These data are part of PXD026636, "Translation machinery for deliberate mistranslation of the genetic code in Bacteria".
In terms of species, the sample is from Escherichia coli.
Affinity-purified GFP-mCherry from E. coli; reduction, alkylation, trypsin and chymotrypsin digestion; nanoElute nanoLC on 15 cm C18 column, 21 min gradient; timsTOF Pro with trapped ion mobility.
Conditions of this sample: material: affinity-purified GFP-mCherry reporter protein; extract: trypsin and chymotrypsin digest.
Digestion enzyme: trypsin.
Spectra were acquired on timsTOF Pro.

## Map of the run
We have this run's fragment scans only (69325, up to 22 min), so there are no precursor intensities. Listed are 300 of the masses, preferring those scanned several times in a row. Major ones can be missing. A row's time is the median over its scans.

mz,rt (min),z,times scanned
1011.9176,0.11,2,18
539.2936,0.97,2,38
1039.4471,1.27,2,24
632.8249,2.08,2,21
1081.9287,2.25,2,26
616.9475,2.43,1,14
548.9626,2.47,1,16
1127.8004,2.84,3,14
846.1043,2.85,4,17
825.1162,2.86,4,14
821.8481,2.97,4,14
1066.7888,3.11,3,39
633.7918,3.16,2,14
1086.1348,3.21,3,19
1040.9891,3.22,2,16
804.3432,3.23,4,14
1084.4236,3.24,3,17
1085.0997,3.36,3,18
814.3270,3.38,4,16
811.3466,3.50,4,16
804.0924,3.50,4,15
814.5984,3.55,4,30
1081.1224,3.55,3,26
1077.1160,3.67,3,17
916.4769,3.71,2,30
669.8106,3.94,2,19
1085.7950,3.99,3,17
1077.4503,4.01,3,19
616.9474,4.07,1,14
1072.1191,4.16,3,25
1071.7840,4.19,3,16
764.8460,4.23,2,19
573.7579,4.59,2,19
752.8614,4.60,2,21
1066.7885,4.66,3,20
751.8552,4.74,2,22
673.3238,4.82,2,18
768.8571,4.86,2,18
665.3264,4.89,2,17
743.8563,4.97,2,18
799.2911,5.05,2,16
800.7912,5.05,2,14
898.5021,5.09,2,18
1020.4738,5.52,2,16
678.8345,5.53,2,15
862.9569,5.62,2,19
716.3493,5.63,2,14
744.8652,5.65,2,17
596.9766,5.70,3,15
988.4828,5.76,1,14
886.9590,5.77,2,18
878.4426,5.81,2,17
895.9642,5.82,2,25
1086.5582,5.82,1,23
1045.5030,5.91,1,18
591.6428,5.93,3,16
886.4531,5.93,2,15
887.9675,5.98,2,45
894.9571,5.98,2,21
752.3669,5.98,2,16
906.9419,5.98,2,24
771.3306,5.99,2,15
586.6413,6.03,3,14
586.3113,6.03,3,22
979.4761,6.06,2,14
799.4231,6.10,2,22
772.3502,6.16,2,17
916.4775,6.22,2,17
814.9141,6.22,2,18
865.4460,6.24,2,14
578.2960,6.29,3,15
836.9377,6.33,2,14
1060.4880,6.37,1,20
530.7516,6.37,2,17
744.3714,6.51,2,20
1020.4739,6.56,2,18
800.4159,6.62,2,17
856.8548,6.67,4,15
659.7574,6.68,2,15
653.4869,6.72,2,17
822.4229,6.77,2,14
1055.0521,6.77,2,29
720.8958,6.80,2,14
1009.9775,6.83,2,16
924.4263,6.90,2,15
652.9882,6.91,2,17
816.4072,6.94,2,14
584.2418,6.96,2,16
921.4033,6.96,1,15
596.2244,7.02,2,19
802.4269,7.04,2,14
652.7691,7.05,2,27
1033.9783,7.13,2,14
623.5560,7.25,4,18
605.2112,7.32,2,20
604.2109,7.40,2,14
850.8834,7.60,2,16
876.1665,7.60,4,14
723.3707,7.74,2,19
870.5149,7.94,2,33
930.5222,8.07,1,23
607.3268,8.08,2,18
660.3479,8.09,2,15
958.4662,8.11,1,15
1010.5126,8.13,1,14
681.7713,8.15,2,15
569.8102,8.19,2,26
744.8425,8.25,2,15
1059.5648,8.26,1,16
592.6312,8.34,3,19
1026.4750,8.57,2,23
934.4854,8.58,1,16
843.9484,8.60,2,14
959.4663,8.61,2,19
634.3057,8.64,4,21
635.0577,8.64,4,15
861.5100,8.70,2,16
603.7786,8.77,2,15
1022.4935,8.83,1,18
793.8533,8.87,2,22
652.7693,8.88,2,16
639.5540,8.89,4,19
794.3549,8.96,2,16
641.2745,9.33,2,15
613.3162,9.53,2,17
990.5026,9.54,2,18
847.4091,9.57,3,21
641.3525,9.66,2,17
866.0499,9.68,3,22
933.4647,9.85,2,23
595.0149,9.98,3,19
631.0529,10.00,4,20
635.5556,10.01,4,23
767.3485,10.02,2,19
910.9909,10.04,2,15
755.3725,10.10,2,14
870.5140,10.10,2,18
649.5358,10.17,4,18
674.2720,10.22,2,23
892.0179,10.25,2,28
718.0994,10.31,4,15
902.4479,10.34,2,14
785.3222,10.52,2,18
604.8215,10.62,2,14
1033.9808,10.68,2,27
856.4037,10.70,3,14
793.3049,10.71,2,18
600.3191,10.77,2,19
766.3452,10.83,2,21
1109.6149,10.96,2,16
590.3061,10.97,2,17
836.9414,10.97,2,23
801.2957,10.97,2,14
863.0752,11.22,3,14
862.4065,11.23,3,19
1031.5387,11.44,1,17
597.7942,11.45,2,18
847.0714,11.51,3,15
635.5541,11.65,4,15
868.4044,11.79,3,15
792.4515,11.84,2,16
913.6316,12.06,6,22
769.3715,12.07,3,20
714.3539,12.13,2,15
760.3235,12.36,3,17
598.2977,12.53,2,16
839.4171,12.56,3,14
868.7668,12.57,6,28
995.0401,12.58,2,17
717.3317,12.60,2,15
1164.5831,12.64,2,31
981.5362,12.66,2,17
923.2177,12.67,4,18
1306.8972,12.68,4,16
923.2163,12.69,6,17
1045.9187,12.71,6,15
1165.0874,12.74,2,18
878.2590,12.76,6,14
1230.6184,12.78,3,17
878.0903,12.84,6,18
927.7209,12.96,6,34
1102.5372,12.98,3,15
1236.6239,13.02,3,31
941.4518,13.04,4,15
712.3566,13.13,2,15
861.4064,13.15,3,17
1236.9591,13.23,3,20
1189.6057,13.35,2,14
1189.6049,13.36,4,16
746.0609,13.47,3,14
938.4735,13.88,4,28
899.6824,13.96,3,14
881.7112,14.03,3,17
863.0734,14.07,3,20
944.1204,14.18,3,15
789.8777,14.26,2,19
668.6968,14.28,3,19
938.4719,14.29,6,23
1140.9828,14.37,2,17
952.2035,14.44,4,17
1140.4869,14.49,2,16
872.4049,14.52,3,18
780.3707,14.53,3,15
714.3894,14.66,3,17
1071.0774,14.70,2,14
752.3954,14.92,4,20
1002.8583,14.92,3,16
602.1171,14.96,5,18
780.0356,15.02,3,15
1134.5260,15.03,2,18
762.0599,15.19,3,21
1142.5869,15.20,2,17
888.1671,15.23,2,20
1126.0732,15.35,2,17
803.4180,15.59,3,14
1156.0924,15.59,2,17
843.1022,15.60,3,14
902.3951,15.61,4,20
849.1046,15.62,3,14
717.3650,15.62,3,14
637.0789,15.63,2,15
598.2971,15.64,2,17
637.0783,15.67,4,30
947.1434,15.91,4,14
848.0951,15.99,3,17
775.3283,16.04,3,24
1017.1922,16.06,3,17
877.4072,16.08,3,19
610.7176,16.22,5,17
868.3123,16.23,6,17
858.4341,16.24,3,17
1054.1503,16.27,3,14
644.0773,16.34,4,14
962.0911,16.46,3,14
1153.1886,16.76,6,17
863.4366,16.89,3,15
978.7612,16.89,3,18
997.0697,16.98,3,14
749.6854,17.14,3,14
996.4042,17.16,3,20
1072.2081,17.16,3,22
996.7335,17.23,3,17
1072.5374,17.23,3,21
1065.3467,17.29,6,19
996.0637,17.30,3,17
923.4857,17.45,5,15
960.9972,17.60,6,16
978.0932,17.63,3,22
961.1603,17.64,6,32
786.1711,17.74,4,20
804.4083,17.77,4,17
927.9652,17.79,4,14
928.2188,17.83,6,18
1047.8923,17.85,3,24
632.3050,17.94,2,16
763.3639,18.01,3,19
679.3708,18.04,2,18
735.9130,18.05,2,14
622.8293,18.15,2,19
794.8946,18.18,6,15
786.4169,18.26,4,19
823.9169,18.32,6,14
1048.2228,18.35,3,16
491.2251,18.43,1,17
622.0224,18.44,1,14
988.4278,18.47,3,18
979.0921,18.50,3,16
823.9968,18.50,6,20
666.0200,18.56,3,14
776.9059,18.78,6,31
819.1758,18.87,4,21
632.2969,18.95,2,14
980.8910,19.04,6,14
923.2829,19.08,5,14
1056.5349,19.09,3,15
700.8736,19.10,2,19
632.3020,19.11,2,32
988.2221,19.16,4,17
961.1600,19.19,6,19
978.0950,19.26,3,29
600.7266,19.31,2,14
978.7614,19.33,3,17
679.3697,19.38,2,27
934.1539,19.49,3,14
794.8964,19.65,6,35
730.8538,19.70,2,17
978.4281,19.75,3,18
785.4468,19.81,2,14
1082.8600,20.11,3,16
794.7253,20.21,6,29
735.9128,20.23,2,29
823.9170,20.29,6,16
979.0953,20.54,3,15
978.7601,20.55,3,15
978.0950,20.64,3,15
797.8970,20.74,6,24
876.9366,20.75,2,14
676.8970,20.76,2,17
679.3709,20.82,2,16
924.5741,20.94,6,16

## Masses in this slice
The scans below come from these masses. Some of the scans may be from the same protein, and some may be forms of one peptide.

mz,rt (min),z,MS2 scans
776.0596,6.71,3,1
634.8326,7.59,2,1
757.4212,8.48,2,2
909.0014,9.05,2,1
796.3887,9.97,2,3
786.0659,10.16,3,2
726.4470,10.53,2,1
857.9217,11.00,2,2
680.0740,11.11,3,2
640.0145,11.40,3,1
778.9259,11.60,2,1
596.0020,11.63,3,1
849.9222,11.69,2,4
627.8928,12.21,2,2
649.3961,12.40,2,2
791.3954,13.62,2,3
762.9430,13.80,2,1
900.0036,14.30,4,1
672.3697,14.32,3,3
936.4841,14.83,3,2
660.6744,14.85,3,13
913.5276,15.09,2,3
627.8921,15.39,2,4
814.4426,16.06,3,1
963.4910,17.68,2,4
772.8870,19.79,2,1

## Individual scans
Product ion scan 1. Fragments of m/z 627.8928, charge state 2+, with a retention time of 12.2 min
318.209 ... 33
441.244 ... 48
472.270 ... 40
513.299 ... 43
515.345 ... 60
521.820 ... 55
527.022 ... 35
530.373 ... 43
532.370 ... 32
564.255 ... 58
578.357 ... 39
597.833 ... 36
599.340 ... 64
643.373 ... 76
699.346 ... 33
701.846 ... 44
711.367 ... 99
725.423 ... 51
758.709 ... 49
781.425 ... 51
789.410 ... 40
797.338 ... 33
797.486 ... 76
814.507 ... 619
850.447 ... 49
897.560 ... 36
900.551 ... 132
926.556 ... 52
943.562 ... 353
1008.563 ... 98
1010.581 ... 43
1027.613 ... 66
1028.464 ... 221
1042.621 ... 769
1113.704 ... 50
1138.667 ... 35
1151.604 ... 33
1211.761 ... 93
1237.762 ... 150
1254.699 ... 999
Annotation: 318.21 y2+, 513.30 y9-NH3++, 521.82 y9++, 530.37 y4+, 578.36 y10++, 725.42 b7+, 797.49 y7-NH3+, 814.51 y7+, 943.56 y8+, 1042.62 y9+, 1138.67 y10-NH3+
Peptide candidates:
1. VIVEGINLVK[Carbamyl]K, about even, 50%
2. VIVEGINLVKK[Carbamyl], less likely, 35%

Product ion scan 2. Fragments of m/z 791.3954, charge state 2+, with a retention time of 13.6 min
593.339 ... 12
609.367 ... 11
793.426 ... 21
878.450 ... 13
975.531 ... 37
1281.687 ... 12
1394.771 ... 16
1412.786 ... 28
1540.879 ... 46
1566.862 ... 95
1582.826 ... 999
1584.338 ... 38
Annotation: 878.45 y7+
Peptide candidates:
1. LFRDGDGFAWIER, about even, 60%

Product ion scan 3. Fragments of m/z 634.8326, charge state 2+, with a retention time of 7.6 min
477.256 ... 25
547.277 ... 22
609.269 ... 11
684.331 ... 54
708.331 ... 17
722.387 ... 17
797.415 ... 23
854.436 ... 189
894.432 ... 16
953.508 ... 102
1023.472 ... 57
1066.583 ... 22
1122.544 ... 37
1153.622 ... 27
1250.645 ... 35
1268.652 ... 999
Annotation: 477.26 y9++, 547.28 y5+, 684.33 y6+, 722.39 b7+, 797.42 y7+, 854.44 y8+, 894.43 b9+, 953.51 y9+, 1023.47 b10+, 1066.58 y10+, 1122.54 b11+, 1153.62 y11+, 1268.65 parent+
Peptide candidates:
1. DSIVGLHGDEVK, almost certain, 99%

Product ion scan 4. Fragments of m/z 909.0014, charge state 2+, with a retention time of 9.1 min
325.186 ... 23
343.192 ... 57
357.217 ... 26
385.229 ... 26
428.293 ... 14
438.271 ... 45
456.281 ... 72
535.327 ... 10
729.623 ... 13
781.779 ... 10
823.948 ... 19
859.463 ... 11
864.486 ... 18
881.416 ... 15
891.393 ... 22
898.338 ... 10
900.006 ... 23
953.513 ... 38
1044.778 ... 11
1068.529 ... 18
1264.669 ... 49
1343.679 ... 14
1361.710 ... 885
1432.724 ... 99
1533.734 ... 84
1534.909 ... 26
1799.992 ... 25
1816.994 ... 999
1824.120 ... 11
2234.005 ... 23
Annotation: 438.27 b5-H2O+, 456.28 b5+, 535.33 b6-H2O+, 823.95 y16++, 859.46 y17++, 864.49 b9+, 900.01 parent-H2O++, 953.51 y9+, 1068.53 y10+, 1264.67 y12+, 1361.71 y13+, 1816.99 parent+
Peptide candidates:
1. VAITAPPVDGQANSHLVK, highly likely, 90%

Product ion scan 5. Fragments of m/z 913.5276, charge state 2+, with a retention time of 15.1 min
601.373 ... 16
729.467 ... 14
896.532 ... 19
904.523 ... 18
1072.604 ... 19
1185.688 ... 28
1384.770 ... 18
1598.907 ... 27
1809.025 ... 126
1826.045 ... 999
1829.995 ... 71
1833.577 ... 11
Annotation: 601.37 y5+, 729.47 y6+, 904.52 parent-H2O++, 1072.60 y9+, 1185.69 y10+, 1598.91 y14+, 1826.05 parent+
Peptide candidates:
1. QVTIAQLEDVKPLLMK, highly likely, 90%

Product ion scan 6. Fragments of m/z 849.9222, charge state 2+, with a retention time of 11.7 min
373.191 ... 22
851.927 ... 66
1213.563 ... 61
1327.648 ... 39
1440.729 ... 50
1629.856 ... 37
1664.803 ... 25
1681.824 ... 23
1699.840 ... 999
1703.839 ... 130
Annotation: 373.19 b3+, 1213.56 y11+
Peptide candidates:
1. MQLIGGTWYGGEMKK, about even, 60%

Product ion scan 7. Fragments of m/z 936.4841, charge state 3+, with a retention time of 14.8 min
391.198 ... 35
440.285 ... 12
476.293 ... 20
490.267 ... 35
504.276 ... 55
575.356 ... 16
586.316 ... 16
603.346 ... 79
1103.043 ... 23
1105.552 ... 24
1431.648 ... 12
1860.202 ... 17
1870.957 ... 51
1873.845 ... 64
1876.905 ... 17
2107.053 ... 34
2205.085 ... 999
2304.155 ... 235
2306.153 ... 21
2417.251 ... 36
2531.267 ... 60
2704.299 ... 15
Annotation: 391.20 b3+, 490.27 internal-YNIV, 504.28 b4+, 575.36 a5+, 586.32 b5-NH3+, 603.35 b5+, 1103.04 b20++, 2205.09 b20+, 2304.16 y21+, 2417.25 y22+, 2531.27 y23+
Peptide candidates:
1. LYNIVPYGIDATGHIDYADLEKQAK, about even, 60%

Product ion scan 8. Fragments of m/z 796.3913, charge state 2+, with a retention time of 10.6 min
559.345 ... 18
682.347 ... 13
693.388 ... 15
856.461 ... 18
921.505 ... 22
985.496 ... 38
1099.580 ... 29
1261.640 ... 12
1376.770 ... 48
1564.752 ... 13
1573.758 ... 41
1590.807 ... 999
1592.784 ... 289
Annotation: 693.39 y6+, 856.46 y7+, 985.50 y8+, 1261.64 y10+
Peptide candidates:
1. NDTYLEYEAFAKK, highly likely, 90%

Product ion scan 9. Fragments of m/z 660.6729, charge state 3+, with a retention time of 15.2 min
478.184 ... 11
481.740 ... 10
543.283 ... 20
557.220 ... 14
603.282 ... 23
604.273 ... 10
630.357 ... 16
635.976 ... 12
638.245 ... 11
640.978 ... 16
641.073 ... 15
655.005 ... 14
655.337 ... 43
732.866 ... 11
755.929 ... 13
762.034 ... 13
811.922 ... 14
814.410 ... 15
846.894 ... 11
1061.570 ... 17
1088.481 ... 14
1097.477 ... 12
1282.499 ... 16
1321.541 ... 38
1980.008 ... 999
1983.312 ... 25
Annotation: -
Peptide candidates: no reliable match

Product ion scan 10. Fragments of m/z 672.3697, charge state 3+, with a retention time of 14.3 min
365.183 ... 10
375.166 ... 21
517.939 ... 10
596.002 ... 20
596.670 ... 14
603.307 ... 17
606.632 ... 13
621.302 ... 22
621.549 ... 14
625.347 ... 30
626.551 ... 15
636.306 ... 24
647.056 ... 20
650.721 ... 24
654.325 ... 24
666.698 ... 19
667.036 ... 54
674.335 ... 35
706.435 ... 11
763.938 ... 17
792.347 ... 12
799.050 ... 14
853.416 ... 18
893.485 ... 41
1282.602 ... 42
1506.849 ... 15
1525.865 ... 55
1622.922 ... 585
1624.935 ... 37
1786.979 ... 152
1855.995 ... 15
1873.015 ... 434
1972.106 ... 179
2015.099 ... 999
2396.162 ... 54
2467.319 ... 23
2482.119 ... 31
Annotation: 365.18 a3+, 375.17 b3-H2O+, 596.00 y15+++, 603.31 b5+, 666.70 parent-NH3+++, 893.49 y15++, 1525.87 y13+, 1622.92 y14+, 1856.00 y16-NH3+, 1873.02 y16+
Peptide candidates:
1. [Carbamyl]-VSYPIYHIDNIVKPVSK, about even, 40%

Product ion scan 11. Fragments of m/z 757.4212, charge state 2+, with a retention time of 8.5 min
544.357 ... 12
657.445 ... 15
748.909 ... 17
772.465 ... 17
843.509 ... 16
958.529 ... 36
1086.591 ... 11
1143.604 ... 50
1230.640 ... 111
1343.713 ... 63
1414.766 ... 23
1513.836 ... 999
Annotation: 544.36 y5+, 657.45 y6+, 748.91 parent-NH3++, 772.47 y7+, 843.51 y8+, 958.53 y9+, 1086.59 y10+, 1143.60 y11+, 1230.64 y12+, 1343.71 y13+, 1414.77 y14+, 1513.84 parent+
Peptide candidates:
1. VAISGQDADLAGIKR, almost certain, 99%

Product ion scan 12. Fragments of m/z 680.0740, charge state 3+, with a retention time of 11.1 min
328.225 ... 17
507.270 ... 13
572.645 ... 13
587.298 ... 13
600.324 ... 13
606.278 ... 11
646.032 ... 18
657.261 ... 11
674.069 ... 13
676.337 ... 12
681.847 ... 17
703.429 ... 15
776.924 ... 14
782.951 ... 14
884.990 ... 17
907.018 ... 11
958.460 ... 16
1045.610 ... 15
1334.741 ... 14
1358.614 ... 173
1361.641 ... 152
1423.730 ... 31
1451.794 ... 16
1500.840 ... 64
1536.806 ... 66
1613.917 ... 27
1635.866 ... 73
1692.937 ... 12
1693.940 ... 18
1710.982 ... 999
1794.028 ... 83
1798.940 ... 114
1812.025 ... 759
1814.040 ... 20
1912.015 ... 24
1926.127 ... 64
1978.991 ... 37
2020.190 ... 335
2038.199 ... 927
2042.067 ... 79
Annotation: 328.23 b3+, 674.07 parent-H2O+++, 703.43 y6+, 1500.84 y13+, 1613.92 y14+, 1692.94 y15-H2O+, 1693.94 y15-NH3+, 1710.98 y15+, 1794.03 y16-H2O+, 1812.03 y16+, 2038.20 parent+
Peptide candidates:
1. LLTPIDVNKNNIKDTVIK, highly likely, 90%

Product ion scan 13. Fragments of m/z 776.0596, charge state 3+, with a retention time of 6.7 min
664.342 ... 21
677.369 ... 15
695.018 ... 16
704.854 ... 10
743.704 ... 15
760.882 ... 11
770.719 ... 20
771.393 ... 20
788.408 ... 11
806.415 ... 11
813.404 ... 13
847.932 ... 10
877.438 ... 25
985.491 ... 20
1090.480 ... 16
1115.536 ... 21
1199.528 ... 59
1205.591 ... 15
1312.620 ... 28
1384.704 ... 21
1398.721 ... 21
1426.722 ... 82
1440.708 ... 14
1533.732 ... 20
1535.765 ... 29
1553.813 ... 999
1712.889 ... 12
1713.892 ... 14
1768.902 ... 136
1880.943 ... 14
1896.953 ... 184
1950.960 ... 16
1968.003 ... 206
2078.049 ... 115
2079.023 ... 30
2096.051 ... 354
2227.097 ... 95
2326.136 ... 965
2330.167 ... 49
Annotation: 677.37 y6+, 760.88 b14++, 788.41 y7-H2O+, 806.42 y7+, 847.93 y15-NH3++, 877.44 y8+, 1768.90 y16+, 1896.95 y17+, 1950.96 y18-NH3+, 1968.00 y18+, 2078.05 y19-H2O+, 2079.02 y19-NH3+, 2096.05 y19+, 2227.10 y20+
Peptide candidates:
1. VMQAQGSQLTNKYAEGYPGKR, highly likely, 90%

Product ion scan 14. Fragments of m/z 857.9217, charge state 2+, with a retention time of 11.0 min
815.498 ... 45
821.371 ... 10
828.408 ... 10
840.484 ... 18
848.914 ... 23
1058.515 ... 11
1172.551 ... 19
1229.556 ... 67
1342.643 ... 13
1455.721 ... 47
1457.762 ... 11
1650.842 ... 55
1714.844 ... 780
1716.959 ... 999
Annotation: 828.41 y7+, 848.91 parent-H2O++, 1172.55 y10+, 1229.56 y11+, 1342.64 y12+, 1455.72 y13+
Peptide candidates:
1. MQLIGGTWYGGEM[Oxidation]KK, highly likely, 85%
2. MQLIGGTW[Oxidation]YGGEMKK, less likely, 5%

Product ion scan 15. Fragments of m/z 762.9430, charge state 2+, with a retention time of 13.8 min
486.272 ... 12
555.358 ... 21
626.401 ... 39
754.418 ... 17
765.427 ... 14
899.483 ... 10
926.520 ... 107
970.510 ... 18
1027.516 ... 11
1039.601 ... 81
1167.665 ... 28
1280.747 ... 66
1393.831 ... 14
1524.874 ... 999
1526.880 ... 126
Annotation: 486.27 b4+, 555.36 y5+, 626.40 y6+, 754.42 parent-NH3++, 899.48 b7+, 926.52 y8+, 970.51 b8+, 1039.60 y9+, 1167.67 y10+, 1280.75 y11+, 1393.83 y12+, 1524.87 parent+
Peptide candidates:
1. MLLQLYHAGILPR, almost certain, 99%

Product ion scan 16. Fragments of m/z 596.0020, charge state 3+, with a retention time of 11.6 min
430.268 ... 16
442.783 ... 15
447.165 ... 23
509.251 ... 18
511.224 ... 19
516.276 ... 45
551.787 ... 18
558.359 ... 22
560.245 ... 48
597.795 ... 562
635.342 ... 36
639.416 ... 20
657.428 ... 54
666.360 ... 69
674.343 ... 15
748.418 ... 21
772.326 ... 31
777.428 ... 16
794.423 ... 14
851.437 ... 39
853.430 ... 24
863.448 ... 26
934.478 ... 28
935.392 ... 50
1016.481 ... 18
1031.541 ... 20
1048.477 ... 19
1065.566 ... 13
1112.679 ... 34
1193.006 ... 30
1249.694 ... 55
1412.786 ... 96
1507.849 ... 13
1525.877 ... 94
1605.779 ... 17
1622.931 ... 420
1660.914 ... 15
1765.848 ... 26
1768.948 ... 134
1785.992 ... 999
Annotation: 430.27 y4+, 442.78 y8++, 558.36 y5+, 639.42 y6-H2O+, 657.43 y6+, 674.34 b5+, 1016.48 b8+, 1112.68 y10+, 1412.79 y12+, 1507.85 y13-H2O+, 1525.88 y13+, 1622.93 y14+, 1785.99 parent+
Peptide candidates:
1. YPIYHIDNIVKPVSK, almost certain, 99%

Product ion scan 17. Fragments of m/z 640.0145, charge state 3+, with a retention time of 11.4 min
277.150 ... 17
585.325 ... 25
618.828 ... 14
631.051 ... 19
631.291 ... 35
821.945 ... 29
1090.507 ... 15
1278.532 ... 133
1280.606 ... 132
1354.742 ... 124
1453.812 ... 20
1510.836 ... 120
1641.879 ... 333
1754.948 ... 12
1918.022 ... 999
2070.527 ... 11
Annotation: 277.15 b2+, 585.33 y10++, 1090.51 b10+, 1354.74 y12+, 1453.81 y13+, 1510.84 y14+, 1641.88 y15+, 1754.95 y16+, 1918.02 parent+
Peptide candidates:
1. YLMGVGKPEDLVEGVRR, highly likely, 90%

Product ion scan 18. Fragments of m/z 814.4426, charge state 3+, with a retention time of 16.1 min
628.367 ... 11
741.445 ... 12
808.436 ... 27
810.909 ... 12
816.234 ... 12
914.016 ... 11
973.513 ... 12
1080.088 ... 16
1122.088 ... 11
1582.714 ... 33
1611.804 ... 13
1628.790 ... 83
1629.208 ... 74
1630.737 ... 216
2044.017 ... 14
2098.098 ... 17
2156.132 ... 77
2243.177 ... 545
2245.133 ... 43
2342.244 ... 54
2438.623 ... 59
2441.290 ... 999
Annotation: 808.44 parent-H2O+++, 1122.09 y21++, 2156.13 y20+, 2243.18 y21+, 2342.24 y22+, 2441.29 parent+
Peptide candidates:
1. VVSGGTDNHLFLVDLVDKNLTGK, about even, 60%

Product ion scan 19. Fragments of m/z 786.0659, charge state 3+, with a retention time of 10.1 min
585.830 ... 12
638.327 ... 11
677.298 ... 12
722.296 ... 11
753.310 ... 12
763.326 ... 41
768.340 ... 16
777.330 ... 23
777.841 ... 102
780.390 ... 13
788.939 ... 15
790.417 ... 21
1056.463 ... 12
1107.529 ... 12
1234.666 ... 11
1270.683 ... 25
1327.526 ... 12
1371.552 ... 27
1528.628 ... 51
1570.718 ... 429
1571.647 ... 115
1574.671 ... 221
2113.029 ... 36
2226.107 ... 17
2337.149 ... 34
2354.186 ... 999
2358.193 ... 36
Annotation: 763.33 b7+, 780.39 parent-NH3+++, 788.94 y14-NH3++, 2113.03 y18+
Peptide candidates:
1. TAAENEFVVLKKDVDAAYMNK, less likely, 20%
2. RVGVLQGTTQETFGNEHWAPK with an M+1 precursor, less likely, 10%

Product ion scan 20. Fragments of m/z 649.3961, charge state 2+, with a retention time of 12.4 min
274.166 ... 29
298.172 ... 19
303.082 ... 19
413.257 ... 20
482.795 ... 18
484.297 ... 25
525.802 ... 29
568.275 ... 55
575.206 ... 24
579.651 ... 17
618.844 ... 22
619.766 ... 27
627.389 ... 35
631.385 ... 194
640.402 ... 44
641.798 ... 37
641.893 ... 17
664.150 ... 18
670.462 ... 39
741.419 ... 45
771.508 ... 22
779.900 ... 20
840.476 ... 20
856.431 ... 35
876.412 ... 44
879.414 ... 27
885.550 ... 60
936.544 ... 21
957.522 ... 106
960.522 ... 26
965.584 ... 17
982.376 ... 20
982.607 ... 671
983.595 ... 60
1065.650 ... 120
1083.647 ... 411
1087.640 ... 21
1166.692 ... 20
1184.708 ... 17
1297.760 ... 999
Annotation: 298.17 b3-H2O+, 482.80 y9-H2O++, 640.40 parent-H2O++, 670.46 y6+, 741.42 b7+, 771.51 y7+, 840.48 b8+, 885.55 y8+, 936.54 b9-NH3+, 965.58 y9-NH3+, 982.61 y9+, 1065.65 y10-H2O+, 1083.65 y10+, 1166.69 y11-H2O+, 1184.71 y11+
Peptide candidates:
1. LTTPNTIVLAVR, almost certain, 99%

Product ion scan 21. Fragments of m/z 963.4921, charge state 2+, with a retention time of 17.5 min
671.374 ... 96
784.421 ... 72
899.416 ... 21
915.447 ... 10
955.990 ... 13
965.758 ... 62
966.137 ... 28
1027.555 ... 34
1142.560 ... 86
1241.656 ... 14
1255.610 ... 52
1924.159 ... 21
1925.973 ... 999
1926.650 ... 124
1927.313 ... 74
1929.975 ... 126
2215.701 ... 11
Annotation: 671.37 y6+, 899.42 b8+, 1027.56 y9+, 1241.66 y11+, 1255.61 b11+, 1925.97 parent+
Peptide candidates:
1. VVGDQWVDGWLPENALK, about even, 60%

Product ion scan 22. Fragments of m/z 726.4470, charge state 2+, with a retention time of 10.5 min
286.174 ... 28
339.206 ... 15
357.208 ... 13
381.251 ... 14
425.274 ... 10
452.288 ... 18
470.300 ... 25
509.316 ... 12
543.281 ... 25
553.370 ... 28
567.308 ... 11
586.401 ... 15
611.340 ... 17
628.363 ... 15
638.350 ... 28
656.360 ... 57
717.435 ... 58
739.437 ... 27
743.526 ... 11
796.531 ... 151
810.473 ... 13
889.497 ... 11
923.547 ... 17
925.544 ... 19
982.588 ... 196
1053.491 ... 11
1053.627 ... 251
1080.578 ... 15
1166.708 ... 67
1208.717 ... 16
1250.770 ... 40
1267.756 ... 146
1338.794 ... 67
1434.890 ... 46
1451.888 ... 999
Annotation: 286.17 b3+, 381.25 b4-H2O+, 425.27 internal-PLTL, 452.29 b5-H2O+, 470.30 b5+, 553.37 internal-PLTLK, 628.36 a7+, 638.35 b7-H2O+, 656.36 b7+, 717.44 parent-H2O++, 796.53 y7+, 982.59 y9+, 1053.63 y10+, 1166.71 y11+, 1208.72 b12+, 1267.76 y12+, 1338.79 y13+
Peptide candidates:
1. IATLAGEPLTLKPK, almost certain, 99%

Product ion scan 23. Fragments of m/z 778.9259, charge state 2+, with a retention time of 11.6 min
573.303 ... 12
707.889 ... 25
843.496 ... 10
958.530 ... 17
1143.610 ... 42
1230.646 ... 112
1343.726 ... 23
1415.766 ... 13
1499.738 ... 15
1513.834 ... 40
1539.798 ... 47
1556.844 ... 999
Annotation: 707.89 y14++, 843.50 y8+, 958.53 y9+, 1143.61 y11+, 1230.65 y12+, 1343.73 y13+, 1556.84 parent+
Peptide candidates:
1. [Carbamyl]-VAISGQDADLAGIKR, about even, 40%

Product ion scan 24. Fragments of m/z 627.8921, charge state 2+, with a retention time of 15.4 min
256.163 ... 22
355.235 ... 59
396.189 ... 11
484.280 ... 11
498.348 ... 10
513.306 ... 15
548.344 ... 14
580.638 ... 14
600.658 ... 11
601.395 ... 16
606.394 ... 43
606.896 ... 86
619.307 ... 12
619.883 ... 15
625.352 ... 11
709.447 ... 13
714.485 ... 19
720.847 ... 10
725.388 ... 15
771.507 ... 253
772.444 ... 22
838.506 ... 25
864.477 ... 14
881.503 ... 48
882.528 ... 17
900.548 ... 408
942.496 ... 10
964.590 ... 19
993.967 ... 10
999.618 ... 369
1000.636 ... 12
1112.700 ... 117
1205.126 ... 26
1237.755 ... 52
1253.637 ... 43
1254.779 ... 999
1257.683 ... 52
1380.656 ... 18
Annotation: 256.16 b2+, 355.24 b3+, 484.28 b4+, 548.34 y10-NH3++, 601.40 y5+, 714.49 y6+, 771.51 y7+, 864.48 b8-NH3+, 881.50 b8+, 882.53 y8-H2O+, 900.55 y8+, 999.62 y9+, 1112.70 y10+, 1254.78 parent+
Peptide candidates:
1. [Carbamyl]-VIVEGINLVKK, more likely than not, 80%

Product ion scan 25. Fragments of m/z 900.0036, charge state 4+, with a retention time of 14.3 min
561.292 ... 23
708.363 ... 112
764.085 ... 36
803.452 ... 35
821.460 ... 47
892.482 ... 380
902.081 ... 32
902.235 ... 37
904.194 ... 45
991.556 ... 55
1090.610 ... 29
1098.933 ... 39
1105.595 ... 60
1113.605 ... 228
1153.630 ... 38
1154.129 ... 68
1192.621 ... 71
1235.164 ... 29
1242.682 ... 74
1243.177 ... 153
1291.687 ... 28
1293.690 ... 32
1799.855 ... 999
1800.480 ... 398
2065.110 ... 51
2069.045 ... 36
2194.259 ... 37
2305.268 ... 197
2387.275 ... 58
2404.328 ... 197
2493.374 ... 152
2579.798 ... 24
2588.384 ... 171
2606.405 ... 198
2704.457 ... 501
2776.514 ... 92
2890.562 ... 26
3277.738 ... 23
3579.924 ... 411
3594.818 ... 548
Annotation: 561.29 y6+, 708.36 y7+, 803.45 y8-H2O+, 821.46 y8+, 892.48 y9+, 991.56 y10+, 1105.60 y11+, 1113.61 b10+, 1153.63 b22++, 1154.13 b22++ isotope, 1192.62 y12+, 1242.68 y25++, 1243.18 y25++ isotope, 1291.69 y13+, 2065.11 b20+, 2387.28 y24+, 2588.38 b25-H2O+, 2606.41 b25+, 2776.51 b27+
Peptide candidates:
1. HQKPVPALNQPGGIVEKEAAIQVSNVAIFNAATGK, highly likely, 90%

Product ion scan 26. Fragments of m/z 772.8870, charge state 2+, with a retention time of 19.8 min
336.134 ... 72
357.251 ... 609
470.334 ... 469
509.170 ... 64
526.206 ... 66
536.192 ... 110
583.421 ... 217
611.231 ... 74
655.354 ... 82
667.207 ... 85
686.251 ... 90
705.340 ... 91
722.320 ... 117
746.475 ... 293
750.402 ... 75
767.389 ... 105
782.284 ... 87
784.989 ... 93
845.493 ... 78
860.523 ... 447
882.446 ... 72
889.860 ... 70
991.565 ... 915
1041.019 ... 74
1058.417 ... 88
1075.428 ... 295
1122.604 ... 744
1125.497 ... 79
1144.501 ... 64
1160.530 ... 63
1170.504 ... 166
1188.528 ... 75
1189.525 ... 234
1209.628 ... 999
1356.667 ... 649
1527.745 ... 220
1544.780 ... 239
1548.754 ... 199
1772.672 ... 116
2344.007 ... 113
Annotation: 336.13 b3+, 357.25 y3+, 470.33 y4+, 536.19 b5-H2O+, 583.42 y5+, 746.48 y6+, 860.52 y7+, 991.57 y8+, 1058.42 b9-NH3+, 1075.43 b9+, 1122.60 y9+, 1160.53 a10+, 1170.50 b10-H2O+, 1188.53 b10+, 1209.63 y10+
Peptide candidates:
1. GMFSMMNYLLPLK, almost certain, 99%

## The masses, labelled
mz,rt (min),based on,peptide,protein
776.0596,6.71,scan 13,VMQAQGSQLTNKYAEGYPGKR,glyA
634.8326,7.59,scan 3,DSIVGLHGDEVK,yggU
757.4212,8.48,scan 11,VAISGQDADLAGIKR,xylF
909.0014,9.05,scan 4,VAITAPPVDGQANSHLVK,yggU
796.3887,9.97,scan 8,NDTYLEYEAFAKK,tsx
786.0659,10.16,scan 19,TAAENEFVVLKKDVDAAYMNK (only a guess),-
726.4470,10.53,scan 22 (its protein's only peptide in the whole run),IATLAGEPLTLKPK,qseB (rests on one peptide)
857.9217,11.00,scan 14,MQLIGGTWYGGEM[Oxidation]KK (site uncertain),pckA
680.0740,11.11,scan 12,LLTPIDVNKNNIKDTVIK,xylF
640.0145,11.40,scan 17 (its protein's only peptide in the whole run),YLMGVGKPEDLVEGVRR,tgt (rests on one peptide)
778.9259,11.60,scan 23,[Carbamyl]-VAISGQDADLAGIKR (only a guess),"xylF, if the peptide is right"
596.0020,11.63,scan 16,YPIYHIDNIVKPVSK,pckA
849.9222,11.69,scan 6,MQLIGGTWYGGEMKK (uncertain),"pckA, if the peptide is right"
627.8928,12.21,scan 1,VIVEGINLVK[Carbamyl]K (site uncertain),rplX
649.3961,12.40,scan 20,LTTPNTIVLAVR,ldcA
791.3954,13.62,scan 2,LFRDGDGFAWIER (uncertain),"ygfZ, if the peptide is right"
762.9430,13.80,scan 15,MLLQLYHAGILPR,ldcA
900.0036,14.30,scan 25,HQKPVPALNQPGGIVEKEAAIQVSNVAIFNAATGK,rplX
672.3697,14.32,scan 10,[Carbamyl]-VSYPIYHIDNIVKPVSK (only a guess),"pckA, if the peptide is right"
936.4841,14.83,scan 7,LYNIVPYGIDATGHIDYADLEKQAK (uncertain),"glyA, if the peptide is right"
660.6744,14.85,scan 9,unknown,-
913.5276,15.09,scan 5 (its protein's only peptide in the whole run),QVTIAQLEDVKPLLMK,znuA (rests on one peptide)
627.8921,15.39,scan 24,[Carbamyl]-VIVEGINLVKK (uncertain),"rplX, if the peptide is right"
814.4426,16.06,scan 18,VVSGGTDNHLFLVDLVDKNLTGK (uncertain),"glyA, if the peptide is right"
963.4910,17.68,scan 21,VVGDQWVDGWLPENALK (uncertain),"xylF, if the peptide is right"
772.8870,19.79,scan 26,GMFSMMNYLLPLK,pckA

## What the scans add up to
- Scans 1 and 25: 2 peptides of Large ribosomal subunit protein uL24 (rplX, P60625). These scans cover residues 34-79 of its 104 residues. Scan 24 may belong here too.
- Scans 3 and 4: 2 peptides of UPF0235 protein YggU (yggU, Q8XCU6). These scans cover residues 24-53 of its 96 residues.
- Scans 11 and 12: 2 peptides of D-xylose-binding periplasmic protein (xylF, P37387). These scans cover residues 239-253 and 304-321 of its 330 residues. Scans 21 and 23 may belong here too.
- Scans 14, 16 and 26: 3 peptides of Phosphoenolpyruvate carboxykinase (ATP) (pckA, Q8X733). These scans cover residues 199-226 and 336-350 of its 540 residues. Scans 6 and 10 may belong here too.
- Scans 15 and 20: 2 peptides of Murein tetrapeptide carboxypeptidase (ldcA, P76008). These scans cover residues 63-74 and 212-224 of its 304 residues.